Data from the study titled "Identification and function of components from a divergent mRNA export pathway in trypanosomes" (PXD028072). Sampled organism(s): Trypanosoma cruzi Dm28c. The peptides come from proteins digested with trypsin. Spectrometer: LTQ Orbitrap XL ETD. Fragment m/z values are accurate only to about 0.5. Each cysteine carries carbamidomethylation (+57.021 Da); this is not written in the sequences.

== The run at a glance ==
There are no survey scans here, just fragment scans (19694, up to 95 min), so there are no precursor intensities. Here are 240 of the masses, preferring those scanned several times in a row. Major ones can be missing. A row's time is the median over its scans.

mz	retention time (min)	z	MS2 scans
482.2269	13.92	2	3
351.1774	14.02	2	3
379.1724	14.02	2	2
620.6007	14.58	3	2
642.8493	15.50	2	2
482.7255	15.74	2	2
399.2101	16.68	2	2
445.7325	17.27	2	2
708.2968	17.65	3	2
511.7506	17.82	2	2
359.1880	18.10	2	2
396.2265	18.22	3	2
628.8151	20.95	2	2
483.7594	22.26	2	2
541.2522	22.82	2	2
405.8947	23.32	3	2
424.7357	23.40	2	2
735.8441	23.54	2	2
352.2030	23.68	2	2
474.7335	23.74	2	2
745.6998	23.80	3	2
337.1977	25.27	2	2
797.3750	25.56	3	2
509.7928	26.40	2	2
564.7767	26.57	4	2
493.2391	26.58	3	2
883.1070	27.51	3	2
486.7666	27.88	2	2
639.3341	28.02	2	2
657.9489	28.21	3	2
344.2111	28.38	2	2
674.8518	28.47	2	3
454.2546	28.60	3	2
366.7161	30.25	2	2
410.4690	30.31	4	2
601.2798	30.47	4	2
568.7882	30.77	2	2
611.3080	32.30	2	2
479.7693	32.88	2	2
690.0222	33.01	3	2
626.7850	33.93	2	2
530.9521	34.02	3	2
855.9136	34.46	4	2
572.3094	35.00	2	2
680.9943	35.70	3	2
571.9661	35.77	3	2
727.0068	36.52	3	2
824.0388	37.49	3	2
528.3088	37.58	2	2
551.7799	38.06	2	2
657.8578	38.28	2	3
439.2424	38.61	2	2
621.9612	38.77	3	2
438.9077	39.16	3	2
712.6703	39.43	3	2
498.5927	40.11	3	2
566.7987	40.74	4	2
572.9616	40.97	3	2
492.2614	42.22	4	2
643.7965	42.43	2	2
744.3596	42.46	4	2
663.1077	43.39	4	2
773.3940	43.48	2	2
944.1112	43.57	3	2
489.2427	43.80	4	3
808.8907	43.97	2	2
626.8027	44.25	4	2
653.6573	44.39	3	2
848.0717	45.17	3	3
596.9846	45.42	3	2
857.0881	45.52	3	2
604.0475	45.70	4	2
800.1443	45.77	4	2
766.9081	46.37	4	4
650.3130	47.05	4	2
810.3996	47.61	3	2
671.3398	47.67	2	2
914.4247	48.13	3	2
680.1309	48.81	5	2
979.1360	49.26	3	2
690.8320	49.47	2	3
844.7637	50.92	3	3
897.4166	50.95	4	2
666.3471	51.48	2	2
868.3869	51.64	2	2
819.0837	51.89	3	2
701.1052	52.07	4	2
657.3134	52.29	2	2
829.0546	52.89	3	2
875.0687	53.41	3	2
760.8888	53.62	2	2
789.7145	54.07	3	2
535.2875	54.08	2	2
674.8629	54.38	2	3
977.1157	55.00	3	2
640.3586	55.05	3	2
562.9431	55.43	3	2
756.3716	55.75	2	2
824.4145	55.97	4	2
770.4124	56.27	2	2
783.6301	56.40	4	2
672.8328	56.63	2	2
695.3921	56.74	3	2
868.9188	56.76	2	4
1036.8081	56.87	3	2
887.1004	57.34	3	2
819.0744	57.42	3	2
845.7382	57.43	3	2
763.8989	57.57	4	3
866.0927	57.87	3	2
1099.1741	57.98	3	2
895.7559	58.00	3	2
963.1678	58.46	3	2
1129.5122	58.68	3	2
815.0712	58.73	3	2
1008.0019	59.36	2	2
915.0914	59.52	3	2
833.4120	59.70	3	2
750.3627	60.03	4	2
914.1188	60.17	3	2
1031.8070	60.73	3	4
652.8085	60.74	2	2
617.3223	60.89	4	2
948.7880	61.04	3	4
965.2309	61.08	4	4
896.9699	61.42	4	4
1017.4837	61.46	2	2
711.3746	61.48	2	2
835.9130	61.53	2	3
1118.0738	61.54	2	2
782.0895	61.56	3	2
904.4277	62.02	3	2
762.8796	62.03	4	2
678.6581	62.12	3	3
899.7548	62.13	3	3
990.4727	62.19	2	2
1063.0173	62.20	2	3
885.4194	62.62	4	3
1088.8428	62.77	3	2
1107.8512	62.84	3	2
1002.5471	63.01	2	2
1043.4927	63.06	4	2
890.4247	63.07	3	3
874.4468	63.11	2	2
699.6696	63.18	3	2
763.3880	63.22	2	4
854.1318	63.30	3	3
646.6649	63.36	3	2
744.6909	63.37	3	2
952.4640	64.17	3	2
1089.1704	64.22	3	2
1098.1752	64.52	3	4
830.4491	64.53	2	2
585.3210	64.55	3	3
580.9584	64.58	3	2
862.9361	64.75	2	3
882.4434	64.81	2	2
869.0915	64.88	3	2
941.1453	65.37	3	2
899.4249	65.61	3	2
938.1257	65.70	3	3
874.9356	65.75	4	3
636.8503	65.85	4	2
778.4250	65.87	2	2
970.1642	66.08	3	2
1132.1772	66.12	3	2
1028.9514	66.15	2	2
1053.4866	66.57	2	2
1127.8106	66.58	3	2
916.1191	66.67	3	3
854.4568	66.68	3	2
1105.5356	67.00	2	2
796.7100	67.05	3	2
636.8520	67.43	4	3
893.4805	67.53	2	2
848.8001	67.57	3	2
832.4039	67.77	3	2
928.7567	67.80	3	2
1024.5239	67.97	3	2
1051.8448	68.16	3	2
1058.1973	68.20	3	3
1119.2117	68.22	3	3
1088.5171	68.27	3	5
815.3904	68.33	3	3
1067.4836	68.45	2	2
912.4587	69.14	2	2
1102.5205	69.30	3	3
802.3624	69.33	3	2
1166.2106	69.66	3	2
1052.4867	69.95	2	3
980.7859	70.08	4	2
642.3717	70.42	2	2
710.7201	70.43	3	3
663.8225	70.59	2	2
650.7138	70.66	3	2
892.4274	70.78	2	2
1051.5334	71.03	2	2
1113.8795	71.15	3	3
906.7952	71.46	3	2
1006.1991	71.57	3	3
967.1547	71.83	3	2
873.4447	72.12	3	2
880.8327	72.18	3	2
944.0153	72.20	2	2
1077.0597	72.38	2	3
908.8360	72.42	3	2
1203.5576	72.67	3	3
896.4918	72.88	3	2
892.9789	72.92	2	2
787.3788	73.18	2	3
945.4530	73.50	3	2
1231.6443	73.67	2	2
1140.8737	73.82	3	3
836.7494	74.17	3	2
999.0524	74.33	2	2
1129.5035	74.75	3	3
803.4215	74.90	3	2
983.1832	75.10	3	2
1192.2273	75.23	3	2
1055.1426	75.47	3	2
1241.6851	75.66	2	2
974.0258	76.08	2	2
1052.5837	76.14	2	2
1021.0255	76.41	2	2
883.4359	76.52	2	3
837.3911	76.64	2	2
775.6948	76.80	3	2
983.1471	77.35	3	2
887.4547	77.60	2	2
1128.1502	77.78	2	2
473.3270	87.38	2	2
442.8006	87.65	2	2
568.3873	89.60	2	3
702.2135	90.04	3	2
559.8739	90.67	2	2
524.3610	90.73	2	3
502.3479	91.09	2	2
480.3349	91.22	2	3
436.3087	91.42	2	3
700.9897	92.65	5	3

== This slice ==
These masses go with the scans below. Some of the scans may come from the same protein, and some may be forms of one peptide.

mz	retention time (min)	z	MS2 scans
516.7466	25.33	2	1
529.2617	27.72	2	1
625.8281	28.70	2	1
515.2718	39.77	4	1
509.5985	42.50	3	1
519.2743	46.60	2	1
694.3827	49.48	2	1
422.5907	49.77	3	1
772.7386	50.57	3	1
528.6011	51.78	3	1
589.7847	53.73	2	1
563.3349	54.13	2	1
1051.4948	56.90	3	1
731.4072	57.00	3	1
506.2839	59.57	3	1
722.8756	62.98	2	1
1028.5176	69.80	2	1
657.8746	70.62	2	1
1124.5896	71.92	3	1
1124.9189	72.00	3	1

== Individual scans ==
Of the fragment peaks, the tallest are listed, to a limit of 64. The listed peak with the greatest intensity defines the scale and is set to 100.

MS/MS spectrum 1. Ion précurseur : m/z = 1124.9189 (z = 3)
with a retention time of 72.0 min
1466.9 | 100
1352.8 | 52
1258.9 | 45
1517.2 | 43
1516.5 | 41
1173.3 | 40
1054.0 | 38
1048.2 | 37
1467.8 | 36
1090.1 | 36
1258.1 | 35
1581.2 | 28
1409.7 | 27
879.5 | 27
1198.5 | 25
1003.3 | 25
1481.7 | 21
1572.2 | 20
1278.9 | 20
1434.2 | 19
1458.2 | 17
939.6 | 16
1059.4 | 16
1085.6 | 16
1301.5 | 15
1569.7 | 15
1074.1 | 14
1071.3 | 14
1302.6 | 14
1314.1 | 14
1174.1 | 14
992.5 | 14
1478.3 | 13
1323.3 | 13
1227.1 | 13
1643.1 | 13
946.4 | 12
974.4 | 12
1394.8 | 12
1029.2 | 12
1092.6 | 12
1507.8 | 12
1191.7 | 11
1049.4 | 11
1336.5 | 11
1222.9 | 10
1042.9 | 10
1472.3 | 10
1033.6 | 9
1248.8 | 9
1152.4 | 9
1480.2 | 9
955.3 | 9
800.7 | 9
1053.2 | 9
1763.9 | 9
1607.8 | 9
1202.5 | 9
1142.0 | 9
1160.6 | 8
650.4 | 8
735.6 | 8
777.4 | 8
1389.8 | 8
Matched peaks: 879.5 is y7, 992.5 is y8 +I, 946.4 is y16(2+), 1003.3 is y17(2+) +L, 1059.4 is y18(2+) +L, 1173.3 is y20(2+) +VQ, 1222.9 is y21(2+) +V, 1258.1 is y22(2+) +A, 1301.5 is y23(2+) +S, 1409.7 is y25(2+) +DT, 1466.9 is y26(2+) +N, 1516.5 is y27(2+) +V, 1054.0 is y28(3+) +Q, 974.4 is y8-H2O
Candidates:
#1 VIQVNDTSAVVQLLEYGNHEGIIPYTEITR selected as M+1: 45%
#2 VIQVN[+0.9840]DTSAVVQLLEYGNHEGIIPYTEITR: 25%
#3 VIQ[+0.9840]VNDTSAVVQLLEYGNHEGIIPYTEITR: 10%

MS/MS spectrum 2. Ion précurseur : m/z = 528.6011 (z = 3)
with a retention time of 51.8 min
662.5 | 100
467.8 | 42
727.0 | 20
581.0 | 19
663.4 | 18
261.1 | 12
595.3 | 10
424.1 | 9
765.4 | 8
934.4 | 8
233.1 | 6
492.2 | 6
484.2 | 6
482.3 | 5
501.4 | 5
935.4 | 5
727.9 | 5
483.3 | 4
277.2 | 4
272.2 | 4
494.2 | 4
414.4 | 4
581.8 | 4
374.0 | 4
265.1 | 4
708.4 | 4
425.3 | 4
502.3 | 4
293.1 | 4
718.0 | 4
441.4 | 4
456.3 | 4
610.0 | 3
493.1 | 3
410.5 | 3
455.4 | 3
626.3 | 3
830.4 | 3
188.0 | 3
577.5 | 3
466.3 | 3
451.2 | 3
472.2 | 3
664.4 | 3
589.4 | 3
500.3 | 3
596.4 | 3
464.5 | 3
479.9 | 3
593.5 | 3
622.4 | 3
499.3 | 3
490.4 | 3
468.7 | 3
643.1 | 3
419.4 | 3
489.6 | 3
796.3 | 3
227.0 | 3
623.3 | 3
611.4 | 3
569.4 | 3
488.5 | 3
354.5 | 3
Matched peaks: 272.2 is y2 +PR, 595.3 is y5 +GEH, 708.4 is y6 +I, 934.4 is y8 +PE, 467.8 is y8(2+), 581.0 is y10(2+) +LL, 662.5 is y11(2+) +Y, 727.0 is y12(2+) +E, 261.1 is b2 +ME, 424.1 is b3 +Y, 233.1 is a2, 596.4 is y5 M+1, 935.4 is y8 M+1
Candidates:
#1 MEYLLPEIGEHPR: 99%

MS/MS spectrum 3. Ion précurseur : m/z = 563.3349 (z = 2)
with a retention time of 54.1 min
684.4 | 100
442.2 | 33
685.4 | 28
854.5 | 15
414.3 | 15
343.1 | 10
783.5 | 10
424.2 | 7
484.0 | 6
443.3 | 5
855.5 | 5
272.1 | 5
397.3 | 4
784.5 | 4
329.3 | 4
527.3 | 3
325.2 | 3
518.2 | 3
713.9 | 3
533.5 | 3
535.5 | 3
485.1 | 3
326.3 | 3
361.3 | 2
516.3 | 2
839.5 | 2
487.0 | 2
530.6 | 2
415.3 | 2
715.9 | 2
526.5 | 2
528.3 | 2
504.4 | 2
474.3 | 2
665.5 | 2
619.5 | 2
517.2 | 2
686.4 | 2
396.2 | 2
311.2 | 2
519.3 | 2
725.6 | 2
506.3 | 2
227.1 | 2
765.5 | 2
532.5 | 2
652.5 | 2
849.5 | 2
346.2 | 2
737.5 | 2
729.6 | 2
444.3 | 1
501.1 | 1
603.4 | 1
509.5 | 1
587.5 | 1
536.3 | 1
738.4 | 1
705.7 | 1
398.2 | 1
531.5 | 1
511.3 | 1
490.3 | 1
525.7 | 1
Matched peaks: 361.3 is y3 +GER, 474.3 is y4 +I, 684.4 is y6 +PI, 783.5 is y7 +V, 854.5 is y8 +A, 272.1 is b3 +TGI, 442.2 is b5 +AV, 325.2 is b4-H2O, 424.2 is b5-H2O, 414.3 is a5, 343.1 is b4 or y3-H2O, 443.3 is b5 M+1, 685.4 is y6 M+1, 784.5 is y7 M+1, 855.5 is y8 M+1
Candidates:
#1 TGIAVPIIGER: 99%

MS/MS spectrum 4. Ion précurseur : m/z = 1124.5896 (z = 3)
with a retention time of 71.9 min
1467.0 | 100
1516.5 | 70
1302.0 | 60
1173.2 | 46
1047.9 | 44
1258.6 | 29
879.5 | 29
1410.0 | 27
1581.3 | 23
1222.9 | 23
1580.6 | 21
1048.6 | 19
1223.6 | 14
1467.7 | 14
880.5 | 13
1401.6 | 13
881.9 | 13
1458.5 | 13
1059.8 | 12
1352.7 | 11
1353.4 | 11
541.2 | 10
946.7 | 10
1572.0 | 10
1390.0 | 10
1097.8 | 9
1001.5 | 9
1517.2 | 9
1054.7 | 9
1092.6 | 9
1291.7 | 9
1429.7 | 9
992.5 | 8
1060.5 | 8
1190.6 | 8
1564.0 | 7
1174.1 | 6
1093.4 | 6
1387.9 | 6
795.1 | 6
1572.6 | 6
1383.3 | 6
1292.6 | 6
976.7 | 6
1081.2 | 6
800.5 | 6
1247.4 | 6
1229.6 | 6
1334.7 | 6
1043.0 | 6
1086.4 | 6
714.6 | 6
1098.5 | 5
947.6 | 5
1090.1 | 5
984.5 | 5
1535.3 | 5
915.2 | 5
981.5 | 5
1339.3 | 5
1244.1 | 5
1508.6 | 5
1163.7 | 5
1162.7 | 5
Matched peaks: 879.5 is y7, 992.5 is y8 +I, 1162.7 is y10 +GI, 1291.7 is y11 +E, 800.5 is y14(2+) +GNH, 881.9 is y15(2+) +Y, 946.7 is y16(2+) +E, 1059.8 is y18(2+) +LL, 1173.2 is y20(2+) +VQ, 1222.9 is y21(2+) +V, 1258.6 is y22(2+) +A, 1302.0 is y23(2+) +S, 1352.7 is y24(2+) +T, 1410.0 is y25(2+) +D, 1467.0 is y26(2+) +N, 1516.5 is y27(2+) +V, 1580.6 is y28(2+) +Q, 1190.6 is b22(2+), 1247.4 is b23(2+) +I, 880.5 is y7 M+1, 1292.6 is y11 M+1
Candidates:
#1 VIQVNDTSAVVQLLEYGNHEGIIPYTEITR: 99%

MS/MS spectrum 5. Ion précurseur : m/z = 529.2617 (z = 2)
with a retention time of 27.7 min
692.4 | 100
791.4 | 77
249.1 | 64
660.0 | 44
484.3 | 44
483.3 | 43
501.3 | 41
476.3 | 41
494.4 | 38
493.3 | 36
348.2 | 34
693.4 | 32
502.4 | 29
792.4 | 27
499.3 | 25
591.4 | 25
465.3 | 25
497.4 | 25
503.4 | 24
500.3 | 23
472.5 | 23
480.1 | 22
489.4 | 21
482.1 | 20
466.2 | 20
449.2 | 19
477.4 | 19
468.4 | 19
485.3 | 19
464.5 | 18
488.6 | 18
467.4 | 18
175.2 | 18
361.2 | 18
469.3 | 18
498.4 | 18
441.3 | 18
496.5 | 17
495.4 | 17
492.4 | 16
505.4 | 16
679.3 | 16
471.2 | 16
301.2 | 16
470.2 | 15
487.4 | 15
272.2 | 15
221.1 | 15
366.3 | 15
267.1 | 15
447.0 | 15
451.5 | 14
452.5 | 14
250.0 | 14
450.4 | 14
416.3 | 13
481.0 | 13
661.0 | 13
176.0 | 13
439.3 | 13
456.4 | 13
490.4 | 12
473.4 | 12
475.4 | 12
Matched peaks: 361.2 is y3 +LTK, 476.3 is y4 +D, 591.4 is y5 +D, 692.4 is y6 +T, 791.4 is y7 +V, 267.1 is b2 +EH, 366.3 is b3 +V, 249.1 is b2-H2O, 348.2 is b3-H2O, 449.2 is b4-H2O, 679.3 is b6-H2O, 693.4 is y6 M+1
Candidates:
#1 EHVTDDLTK: 99%

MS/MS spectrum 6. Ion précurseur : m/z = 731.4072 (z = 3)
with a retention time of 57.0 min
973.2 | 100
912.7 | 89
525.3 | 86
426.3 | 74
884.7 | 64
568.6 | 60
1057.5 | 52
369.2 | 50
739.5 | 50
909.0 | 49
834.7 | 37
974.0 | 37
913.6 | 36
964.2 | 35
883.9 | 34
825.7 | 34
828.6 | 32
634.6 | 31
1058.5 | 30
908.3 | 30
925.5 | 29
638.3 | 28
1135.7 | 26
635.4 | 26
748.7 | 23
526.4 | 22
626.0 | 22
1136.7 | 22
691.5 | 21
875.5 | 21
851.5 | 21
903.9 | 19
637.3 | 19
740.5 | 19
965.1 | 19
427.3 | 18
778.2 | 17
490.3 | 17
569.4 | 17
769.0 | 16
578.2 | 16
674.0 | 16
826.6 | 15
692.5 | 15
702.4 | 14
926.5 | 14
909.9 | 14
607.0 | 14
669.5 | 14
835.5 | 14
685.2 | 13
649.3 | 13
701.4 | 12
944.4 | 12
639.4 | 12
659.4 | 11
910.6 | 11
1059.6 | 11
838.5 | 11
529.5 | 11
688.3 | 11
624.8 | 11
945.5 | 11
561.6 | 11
Matched peaks: 369.2 is y3 +PPR, 426.3 is y4 +G, 525.3 is y5 +V, 638.3 is y6 +I, 739.5 is y7 +T, 838.5 is y8 +V, 925.5 is y9 +S, 1135.7 is y11 +PI, 568.6 is y11(2+), 944.4 is b8, 1057.5 is b9 +I, 529.5 is b9(2+), 634.6 is b11(2+) +PI, 778.2 is b14(2+) +SVT, 834.7 is b15(2+) +I, 883.9 is b16(2+) +V, 912.7 is b17(2+) +G, 701.4 is b6-H2O, 769.0 is b14-H2O(2+), 427.3 is y4 M+1, 526.4 is y5 M+1, 639.4 is y6 M+1, 740.5 is y7 M+1, 926.5 is y9 M+1, 1058.5 is b9 M+1, 1136.7 is y11 M+1
Candidates:
#1 FKADQEPQIPISVTIVGPPR: 99%

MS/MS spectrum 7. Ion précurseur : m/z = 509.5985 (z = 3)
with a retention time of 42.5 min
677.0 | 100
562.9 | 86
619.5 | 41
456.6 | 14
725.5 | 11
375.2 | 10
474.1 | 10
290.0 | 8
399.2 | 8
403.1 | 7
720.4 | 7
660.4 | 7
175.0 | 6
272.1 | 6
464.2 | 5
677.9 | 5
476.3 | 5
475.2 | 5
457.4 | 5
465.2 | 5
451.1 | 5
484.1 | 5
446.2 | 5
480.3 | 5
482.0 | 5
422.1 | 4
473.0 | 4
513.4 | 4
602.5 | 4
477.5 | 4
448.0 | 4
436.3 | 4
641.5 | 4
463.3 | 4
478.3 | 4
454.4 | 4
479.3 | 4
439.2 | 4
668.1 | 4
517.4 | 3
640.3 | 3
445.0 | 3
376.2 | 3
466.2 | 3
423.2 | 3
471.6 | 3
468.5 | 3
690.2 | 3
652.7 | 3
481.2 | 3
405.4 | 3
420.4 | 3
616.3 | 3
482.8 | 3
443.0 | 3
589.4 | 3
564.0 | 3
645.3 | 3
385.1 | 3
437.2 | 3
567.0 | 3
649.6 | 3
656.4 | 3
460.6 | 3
Matched peaks: 375.2 is y3 +VTR, 660.4 is y6 +GDI, 456.6 is y8(2+) +DH, 562.9 is y10(2+) +VL, 619.5 is y11(2+) +I, 290.0 is b3 +SSD, 403.1 is b4 +I, 272.1 is b3-H2O, 677.0 is y12(2+) or b13(2+), 376.2 is y3 M+1
Candidates:
#1 SSDIVLDHGDIVTR: 99%

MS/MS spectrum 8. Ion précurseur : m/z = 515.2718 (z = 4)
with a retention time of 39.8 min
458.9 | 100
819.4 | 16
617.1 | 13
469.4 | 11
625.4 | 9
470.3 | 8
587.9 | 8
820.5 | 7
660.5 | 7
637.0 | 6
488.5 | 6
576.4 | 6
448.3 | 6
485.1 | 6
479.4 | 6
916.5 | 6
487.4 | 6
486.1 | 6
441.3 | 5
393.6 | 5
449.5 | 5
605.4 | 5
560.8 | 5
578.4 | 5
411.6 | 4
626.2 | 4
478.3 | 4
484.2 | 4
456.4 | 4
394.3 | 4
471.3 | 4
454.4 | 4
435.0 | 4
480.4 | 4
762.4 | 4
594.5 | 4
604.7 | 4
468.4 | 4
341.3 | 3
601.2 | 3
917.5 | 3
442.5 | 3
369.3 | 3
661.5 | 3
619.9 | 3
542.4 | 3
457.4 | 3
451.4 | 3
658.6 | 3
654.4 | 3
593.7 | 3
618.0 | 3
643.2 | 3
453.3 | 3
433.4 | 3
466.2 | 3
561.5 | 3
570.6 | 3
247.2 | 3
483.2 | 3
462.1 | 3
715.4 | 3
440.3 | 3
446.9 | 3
Matched peaks: none
Candidates: no confident match

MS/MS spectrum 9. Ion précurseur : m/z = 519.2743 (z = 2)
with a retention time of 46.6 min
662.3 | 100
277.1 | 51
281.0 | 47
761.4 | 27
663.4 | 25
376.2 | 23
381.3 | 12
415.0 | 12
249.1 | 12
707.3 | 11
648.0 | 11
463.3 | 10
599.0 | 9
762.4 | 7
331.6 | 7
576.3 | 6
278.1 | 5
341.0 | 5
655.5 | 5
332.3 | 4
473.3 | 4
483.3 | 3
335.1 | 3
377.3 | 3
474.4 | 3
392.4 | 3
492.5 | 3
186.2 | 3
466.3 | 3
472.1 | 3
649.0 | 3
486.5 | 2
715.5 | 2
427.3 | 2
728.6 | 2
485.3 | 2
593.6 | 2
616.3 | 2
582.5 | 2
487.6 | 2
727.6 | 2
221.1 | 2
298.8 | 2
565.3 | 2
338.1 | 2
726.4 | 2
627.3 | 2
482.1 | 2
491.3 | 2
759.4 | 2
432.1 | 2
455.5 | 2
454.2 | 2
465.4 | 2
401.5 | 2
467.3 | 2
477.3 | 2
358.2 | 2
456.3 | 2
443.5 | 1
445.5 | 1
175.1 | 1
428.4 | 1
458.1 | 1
Matched peaks: 466.3 is y3 +QYR, 662.3 is y5 +PV, 331.6 is y5(2+), 761.4 is y6 +V, 381.3 is y6(2+), 277.1 is b2 +FE, 376.2 is b3 +V, 473.3 is b4 +P, 249.1 is a2, 377.3 is b3 M+1, 663.4 is y5 M+1, 762.4 is y6 M+1
Candidates:
#1 FEVPVQYR: 99%

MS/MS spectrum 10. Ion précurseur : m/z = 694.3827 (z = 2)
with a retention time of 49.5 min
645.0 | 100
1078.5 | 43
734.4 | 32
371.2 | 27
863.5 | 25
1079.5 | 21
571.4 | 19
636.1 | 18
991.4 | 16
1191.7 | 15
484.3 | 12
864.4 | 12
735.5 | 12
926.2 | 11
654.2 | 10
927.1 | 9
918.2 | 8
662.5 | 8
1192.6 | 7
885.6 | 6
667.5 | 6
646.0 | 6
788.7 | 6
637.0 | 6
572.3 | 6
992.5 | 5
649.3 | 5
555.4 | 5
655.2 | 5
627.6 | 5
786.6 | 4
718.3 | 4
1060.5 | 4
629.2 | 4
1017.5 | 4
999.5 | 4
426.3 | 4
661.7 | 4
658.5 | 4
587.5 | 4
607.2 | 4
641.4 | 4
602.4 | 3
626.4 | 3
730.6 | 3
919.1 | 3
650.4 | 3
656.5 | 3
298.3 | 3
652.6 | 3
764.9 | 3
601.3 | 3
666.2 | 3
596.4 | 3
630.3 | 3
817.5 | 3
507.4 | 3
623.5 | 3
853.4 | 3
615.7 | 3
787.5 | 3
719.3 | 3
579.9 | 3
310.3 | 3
Matched peaks: 371.2 is y3 +PVR, 484.3 is y4 +L, 571.4 is y5 +S, 734.4 is y6 +Y, 863.5 is y7 +E, 991.4 is y8 +Q, 1078.5 is y9 +S, 1191.7 is y10 +L, 596.4 is y10(2+), 645.0 is y11(2+) +P, 310.3 is b3 +VPL, 654.2 is b6 +SQE, 817.5 is b7 +Y, 1017.5 is b9 +SL, 1060.5 is y9-H2O, 636.1 is y11-H2O(2+), 507.4 is b5-H2O, 999.5 is b9-H2O, 572.3 is y5 M+1, 655.2 is b6 M+1, 735.5 is y6 M+1, 864.4 is y7 M+1, 992.5 is y8 M+1, 1079.5 is y9 M+1, 1192.6 is y10 M+1
Candidates:
#1 VPLSQEYSLPVR: 99%

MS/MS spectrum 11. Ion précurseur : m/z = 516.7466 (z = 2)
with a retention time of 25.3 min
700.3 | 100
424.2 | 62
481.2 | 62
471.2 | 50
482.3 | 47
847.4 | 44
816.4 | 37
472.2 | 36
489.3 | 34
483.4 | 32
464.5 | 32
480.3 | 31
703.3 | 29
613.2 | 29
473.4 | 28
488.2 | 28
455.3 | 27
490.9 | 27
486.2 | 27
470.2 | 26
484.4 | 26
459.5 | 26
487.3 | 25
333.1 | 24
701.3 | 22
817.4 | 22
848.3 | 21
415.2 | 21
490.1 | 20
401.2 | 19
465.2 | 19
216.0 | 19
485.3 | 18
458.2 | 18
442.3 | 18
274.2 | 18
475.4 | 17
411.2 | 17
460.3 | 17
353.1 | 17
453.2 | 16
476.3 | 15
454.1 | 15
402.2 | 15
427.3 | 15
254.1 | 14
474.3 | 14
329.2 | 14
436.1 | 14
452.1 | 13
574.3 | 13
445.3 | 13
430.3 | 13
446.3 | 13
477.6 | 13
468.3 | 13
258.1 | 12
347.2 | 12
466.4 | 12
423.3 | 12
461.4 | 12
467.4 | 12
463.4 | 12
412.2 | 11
Matched peaks: 274.2 is y2 +VR, 411.2 is y3 +H, 613.2 is y5 +SD, 700.3 is y6 +S, 847.4 is y7 +F, 424.2 is y7(2+), 333.1 is b3 +NAF, 701.3 is y6 M+1, 848.3 is y7 M+1
Candidates:
#1 NAFSSDHVR: 99%

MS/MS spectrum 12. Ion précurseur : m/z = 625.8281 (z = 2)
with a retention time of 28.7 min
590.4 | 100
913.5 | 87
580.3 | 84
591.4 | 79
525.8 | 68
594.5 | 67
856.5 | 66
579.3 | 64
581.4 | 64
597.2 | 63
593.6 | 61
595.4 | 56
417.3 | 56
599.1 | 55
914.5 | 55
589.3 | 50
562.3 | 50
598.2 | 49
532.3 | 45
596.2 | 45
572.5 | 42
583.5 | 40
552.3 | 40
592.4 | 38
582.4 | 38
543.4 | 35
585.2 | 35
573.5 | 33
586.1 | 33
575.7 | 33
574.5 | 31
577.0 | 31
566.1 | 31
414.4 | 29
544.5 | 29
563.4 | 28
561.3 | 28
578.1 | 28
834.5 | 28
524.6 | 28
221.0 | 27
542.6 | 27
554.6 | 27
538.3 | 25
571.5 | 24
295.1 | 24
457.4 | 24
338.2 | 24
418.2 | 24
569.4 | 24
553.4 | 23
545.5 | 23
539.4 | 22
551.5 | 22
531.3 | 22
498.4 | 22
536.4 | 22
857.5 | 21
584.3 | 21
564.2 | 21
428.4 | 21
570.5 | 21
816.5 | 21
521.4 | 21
Matched peaks: 417.3 is y3 +IER, 532.3 is y4 +D, 856.5 is y7 +PVK, 913.5 is y8 +G, 457.4 is y8(2+), 525.8 is y9(2+) +H, 569.4 is y10(2+) +S, 338.2 is b3 +[+42.0106]-ASH, 834.5 is b8, 816.5 is b8-H2O, 857.5 is y7 M+1, 914.5 is y8 M+1
Candidates:
#1 [+42.0106]-ASHGPVKDIER: 99%

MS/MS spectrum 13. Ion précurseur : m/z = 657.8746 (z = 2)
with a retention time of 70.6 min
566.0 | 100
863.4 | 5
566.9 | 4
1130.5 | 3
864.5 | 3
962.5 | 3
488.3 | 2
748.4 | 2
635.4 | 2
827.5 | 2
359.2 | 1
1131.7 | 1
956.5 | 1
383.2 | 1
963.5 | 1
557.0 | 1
Matched peaks: 359.2 is y3 +ALR, 488.3 is y4 +E, 635.4 is y5 +F, 863.4 is y7 +DL, 962.5 is y8 +V, 1130.5 is y10 +PA, 566.0 is y10(2+), 827.5 is b8, 956.5 is b9 +E, 864.5 is y7 M+1, 963.5 is y8 M+1, 1131.7 is y10 M+1
Candidates:
#1 ALPAVDLFEALR: 99%

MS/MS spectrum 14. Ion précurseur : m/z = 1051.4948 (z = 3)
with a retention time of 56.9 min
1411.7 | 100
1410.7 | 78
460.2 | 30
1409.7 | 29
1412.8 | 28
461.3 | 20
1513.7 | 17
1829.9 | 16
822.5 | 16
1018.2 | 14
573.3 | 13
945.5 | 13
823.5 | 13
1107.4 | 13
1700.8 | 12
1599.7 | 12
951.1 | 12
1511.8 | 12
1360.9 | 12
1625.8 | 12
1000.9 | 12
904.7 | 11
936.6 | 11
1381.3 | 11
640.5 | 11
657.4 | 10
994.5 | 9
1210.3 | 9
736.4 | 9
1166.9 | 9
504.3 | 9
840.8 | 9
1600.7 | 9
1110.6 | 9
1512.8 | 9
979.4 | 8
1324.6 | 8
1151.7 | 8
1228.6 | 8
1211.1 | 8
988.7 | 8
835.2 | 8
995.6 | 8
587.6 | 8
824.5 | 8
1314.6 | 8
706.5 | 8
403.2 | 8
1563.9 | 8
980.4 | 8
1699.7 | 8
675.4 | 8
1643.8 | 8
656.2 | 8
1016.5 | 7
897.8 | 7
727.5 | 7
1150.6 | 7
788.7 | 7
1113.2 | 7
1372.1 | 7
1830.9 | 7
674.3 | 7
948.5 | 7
Matched peaks: none
Candidates: no confident match

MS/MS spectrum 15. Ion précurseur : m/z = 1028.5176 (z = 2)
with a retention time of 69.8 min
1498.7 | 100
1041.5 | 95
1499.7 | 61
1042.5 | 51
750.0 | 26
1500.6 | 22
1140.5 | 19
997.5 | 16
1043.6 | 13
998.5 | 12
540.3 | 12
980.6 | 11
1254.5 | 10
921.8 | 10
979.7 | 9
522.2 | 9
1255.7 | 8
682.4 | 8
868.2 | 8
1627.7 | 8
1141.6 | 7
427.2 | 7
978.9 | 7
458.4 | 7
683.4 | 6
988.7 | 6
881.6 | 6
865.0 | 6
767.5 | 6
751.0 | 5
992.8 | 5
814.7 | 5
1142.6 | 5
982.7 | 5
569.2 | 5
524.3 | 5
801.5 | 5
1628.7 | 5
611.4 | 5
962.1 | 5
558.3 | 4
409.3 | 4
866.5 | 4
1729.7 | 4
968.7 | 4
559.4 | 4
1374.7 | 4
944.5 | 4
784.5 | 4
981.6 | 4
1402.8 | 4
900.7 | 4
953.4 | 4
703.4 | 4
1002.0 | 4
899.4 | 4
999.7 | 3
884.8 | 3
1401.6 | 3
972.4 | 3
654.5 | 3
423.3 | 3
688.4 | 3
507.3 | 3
Matched peaks: 423.3 is y3 +FEK, 524.3 is y4 +T, 611.4 is y5 +S, 682.4 is y6 +A, 944.5 is y8 +FD, 1041.5 is y9 +P, 1140.5 is y10 +V, 1254.5 is y11 +N, 1401.6 is y12 +F, 1498.7 is y13 +P, 750.0 is y13(2+), 1627.7 is y14 +E, 865.0 is y15(2+) +T, 921.8 is y16(2+) +L, 558.3 is b5, 1374.7 is b12, 507.3 is y4-NH3, 540.3 is b5-H2O, 784.5 is b7-H2O, 899.4 is b8-NH3, 997.5 is b9-H2O, 1042.5 is y9 M+1, 1141.6 is y10 M+1, 1255.7 is y11 M+1, 1499.7 is y13 M+1, 1628.7 is y14 M+1
Candidates:
#1 LTLTEPFNVPFDASTFEK: 99%

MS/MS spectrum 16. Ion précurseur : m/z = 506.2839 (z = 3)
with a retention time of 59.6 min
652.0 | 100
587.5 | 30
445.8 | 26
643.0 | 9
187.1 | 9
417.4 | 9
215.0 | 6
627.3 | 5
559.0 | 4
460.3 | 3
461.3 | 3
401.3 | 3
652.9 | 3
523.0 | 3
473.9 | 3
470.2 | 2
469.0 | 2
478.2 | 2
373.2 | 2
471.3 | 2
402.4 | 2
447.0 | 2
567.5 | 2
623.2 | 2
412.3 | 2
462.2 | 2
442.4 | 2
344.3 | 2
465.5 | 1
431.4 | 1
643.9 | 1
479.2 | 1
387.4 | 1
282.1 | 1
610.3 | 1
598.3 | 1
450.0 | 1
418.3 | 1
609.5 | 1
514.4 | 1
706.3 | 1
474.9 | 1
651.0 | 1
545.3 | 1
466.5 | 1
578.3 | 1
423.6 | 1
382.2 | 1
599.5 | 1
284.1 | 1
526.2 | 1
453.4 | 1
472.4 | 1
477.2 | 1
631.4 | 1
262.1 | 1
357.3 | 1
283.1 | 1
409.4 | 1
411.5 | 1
Matched peaks: 417.4 is y7(2+), 445.8 is y8(2+) +G, 559.0 is y10(2+) +IL, 587.5 is y11(2+) +G, 652.0 is y12(2+) +E, 215.0 is b2 +DV, 401.3 is b4 +EG, 627.3 is b6 +IL, 643.0 is y12-H2O(2+), 187.1 is a2 or y3(2+)
Candidates:
#1 DVEGILGPLHLPEK: 99%

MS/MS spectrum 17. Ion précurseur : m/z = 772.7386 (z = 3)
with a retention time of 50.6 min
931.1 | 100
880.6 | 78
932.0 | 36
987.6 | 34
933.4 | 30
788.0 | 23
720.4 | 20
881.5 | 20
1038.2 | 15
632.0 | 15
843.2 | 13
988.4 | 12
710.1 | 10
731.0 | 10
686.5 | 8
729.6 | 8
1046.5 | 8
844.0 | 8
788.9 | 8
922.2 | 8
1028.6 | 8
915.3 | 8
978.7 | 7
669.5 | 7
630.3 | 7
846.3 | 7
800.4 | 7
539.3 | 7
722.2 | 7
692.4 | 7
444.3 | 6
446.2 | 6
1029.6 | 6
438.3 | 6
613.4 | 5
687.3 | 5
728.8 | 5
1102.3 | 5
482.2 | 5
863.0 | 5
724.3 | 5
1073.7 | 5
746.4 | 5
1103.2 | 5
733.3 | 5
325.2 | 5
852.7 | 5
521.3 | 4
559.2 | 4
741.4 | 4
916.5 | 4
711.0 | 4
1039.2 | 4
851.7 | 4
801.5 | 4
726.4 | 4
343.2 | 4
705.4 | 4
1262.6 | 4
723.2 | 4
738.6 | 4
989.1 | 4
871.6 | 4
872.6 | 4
Matched peaks: 444.3 is y4, 669.5 is y6 +PQ, 800.4 is y7 +M, 1028.6 is y9 +LD, 1262.6 is y11 +PH, 632.0 is y11(2+), 731.0 is y13(2+) +PT, 788.0 is y15(2+) +GG, 880.6 is y17(2+) +GQ, 931.1 is y18(2+) +T, 987.6 is y19(2+) +L, 1038.2 is y20(2+) +T, 1073.7 is y21(2+) +A, 1102.3 is y22(2+) +G, 343.2 is b4, 843.2 is y16-H2O(2+), 686.5 is y20-H2O(3+), 710.1 is y21-H2O(3+), 325.2 is b4-H2O, 438.3 is b5-H2O, 801.5 is y7 M+1, 1029.6 is y9 M+1
Candidates:
#1 LGATLTGQGGPTPHLDMPQPISK: 99%

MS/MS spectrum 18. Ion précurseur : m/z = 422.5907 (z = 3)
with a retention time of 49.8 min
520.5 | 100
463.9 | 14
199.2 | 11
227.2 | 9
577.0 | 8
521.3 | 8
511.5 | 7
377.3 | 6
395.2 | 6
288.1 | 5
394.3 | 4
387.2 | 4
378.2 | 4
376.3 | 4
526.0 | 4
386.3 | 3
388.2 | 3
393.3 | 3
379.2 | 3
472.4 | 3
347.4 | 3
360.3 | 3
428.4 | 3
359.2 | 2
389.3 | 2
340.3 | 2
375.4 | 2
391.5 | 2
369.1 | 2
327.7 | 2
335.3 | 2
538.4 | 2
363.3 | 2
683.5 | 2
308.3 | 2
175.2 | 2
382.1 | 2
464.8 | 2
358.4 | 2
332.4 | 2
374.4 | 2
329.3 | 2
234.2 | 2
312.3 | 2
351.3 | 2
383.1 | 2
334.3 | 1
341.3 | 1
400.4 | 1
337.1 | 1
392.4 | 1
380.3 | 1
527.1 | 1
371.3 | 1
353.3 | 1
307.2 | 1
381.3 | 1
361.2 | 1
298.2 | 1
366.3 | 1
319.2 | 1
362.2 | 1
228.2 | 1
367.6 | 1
Matched peaks: 375.4 is y3 +TVR, 428.4 is y7(2+), 463.9 is y8(2+) +A, 520.5 is y9(2+) +L, 577.0 is y10(2+) +L, 227.2 is b2 +LL, 340.3 is b3 +L, 393.3 is b4-H2O, 199.2 is a2
Candidates:
#1 LLLATLEHTVR: 99%

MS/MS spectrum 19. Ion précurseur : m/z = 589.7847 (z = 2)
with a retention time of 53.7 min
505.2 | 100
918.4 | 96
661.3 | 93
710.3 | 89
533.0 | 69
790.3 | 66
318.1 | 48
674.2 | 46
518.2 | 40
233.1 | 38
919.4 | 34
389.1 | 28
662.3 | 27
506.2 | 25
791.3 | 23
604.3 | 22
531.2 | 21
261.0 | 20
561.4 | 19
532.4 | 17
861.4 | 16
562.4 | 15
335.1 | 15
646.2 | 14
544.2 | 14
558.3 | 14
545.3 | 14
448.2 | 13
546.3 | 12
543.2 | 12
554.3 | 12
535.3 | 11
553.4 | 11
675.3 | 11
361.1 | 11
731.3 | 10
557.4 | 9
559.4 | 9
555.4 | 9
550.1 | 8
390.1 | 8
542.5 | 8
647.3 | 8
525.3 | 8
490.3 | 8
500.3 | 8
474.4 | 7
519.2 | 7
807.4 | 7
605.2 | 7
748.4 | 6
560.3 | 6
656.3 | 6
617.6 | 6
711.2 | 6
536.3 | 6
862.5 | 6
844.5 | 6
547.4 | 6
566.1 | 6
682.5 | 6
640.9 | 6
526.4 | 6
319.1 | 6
Matched peaks: none
Candidates: unknown

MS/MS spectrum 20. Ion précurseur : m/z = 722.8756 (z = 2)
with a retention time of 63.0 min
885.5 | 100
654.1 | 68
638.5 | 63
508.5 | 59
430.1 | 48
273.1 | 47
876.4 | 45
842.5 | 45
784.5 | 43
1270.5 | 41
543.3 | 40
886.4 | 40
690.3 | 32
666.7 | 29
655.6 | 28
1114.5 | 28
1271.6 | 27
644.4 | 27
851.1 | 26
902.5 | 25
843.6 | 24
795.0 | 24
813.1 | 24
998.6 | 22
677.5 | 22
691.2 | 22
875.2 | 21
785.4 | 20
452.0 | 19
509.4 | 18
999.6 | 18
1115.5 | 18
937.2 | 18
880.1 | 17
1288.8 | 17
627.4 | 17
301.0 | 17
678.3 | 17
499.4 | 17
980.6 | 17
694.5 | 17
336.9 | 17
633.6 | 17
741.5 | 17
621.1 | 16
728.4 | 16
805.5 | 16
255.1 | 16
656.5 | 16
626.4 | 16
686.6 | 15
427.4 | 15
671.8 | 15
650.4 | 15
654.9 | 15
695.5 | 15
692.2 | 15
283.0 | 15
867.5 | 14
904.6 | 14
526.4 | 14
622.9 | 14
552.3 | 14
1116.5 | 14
Matched peaks: none
Candidates: unassigned

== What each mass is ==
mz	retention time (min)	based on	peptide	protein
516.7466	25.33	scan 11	NAFSSDHVR	FHA domain-containing protein (V5D6I4)
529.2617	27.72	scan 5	EHVTDDLTK	FHA domain-containing protein (V5D6I4)
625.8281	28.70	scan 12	[+42.0106]-ASHGPVKDIER	Elongation initiation factor 2 alpha subunit (V5BSN3)
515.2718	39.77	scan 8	not assigned	-
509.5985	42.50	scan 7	SSDIVLDHGDIVTR	FHA domain-containing protein (V5D6I4)
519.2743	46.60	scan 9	FEVPVQYR	FHA domain-containing protein (V5D6I4)
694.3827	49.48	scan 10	VPLSQEYSLPVR	FHA domain-containing protein (V5D6I4)
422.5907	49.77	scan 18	LLLATLEHTVR	Elongation initiation factor 2 alpha subunit (V5BSN3)
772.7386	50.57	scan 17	LGATLTGQGGPTPHLDMPQPISK	FHA domain-containing protein (V5D6I4)
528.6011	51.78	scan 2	MEYLLPEIGEHPR	FHA domain-containing protein (V5D6I4)
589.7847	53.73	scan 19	not assigned	-
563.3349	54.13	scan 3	TGIAVPIIGER	FHA domain-containing protein (V5D6I4)
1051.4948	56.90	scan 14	not assigned	-
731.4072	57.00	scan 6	FKADQEPQIPISVTIVGPPR	Elongation initiation factor 2 alpha subunit (V5BSN3)
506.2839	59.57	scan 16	DVEGILGPLHLPEK	Elongation initiation factor 2 alpha subunit (V5BSN3)
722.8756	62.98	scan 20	not assigned	-
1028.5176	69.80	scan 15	LTLTEPFNVPFDASTFEK	Elongation initiation factor 2 alpha subunit (V5BSN3)
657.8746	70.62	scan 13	ALPAVDLFEALR	FHA domain-containing protein (V5D6I4)
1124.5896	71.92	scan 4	VIQVNDTSAVVQLLEYGNHEGIIPYTEITR	Elongation initiation factor 2 alpha subunit (V5BSN3)
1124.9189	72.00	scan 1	VIQVNDTSAVVQLLEYGNHEGIIPYTEITR selected as M+1 (only a guess)	Elongation initiation factor 2 alpha subunit (V5BSN3), if the peptide is right

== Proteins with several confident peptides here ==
- Scans 2, 3, 5, 7, 9, 10, 11, 13 and 17: 9 peptides of FHA domain-containing protein (TCDM_09201, V5D6I4). These scans cover residues 33-46, 206-214, 223-245, 298-305, 466-476, 572-580, 594-605, 654-666 and 915-926 of its 975 residues.
- Scans 4, 6, 12, 15, 16 and 18: 6 peptides of Elongation initiation factor 2 alpha subunit (TCDM_00323, V5BSN3). These scans cover residues 2-12, 47-64, 142-171, 273-286, 290-300 and 333-352 of its 418 residues. Scan 1 may belong here too.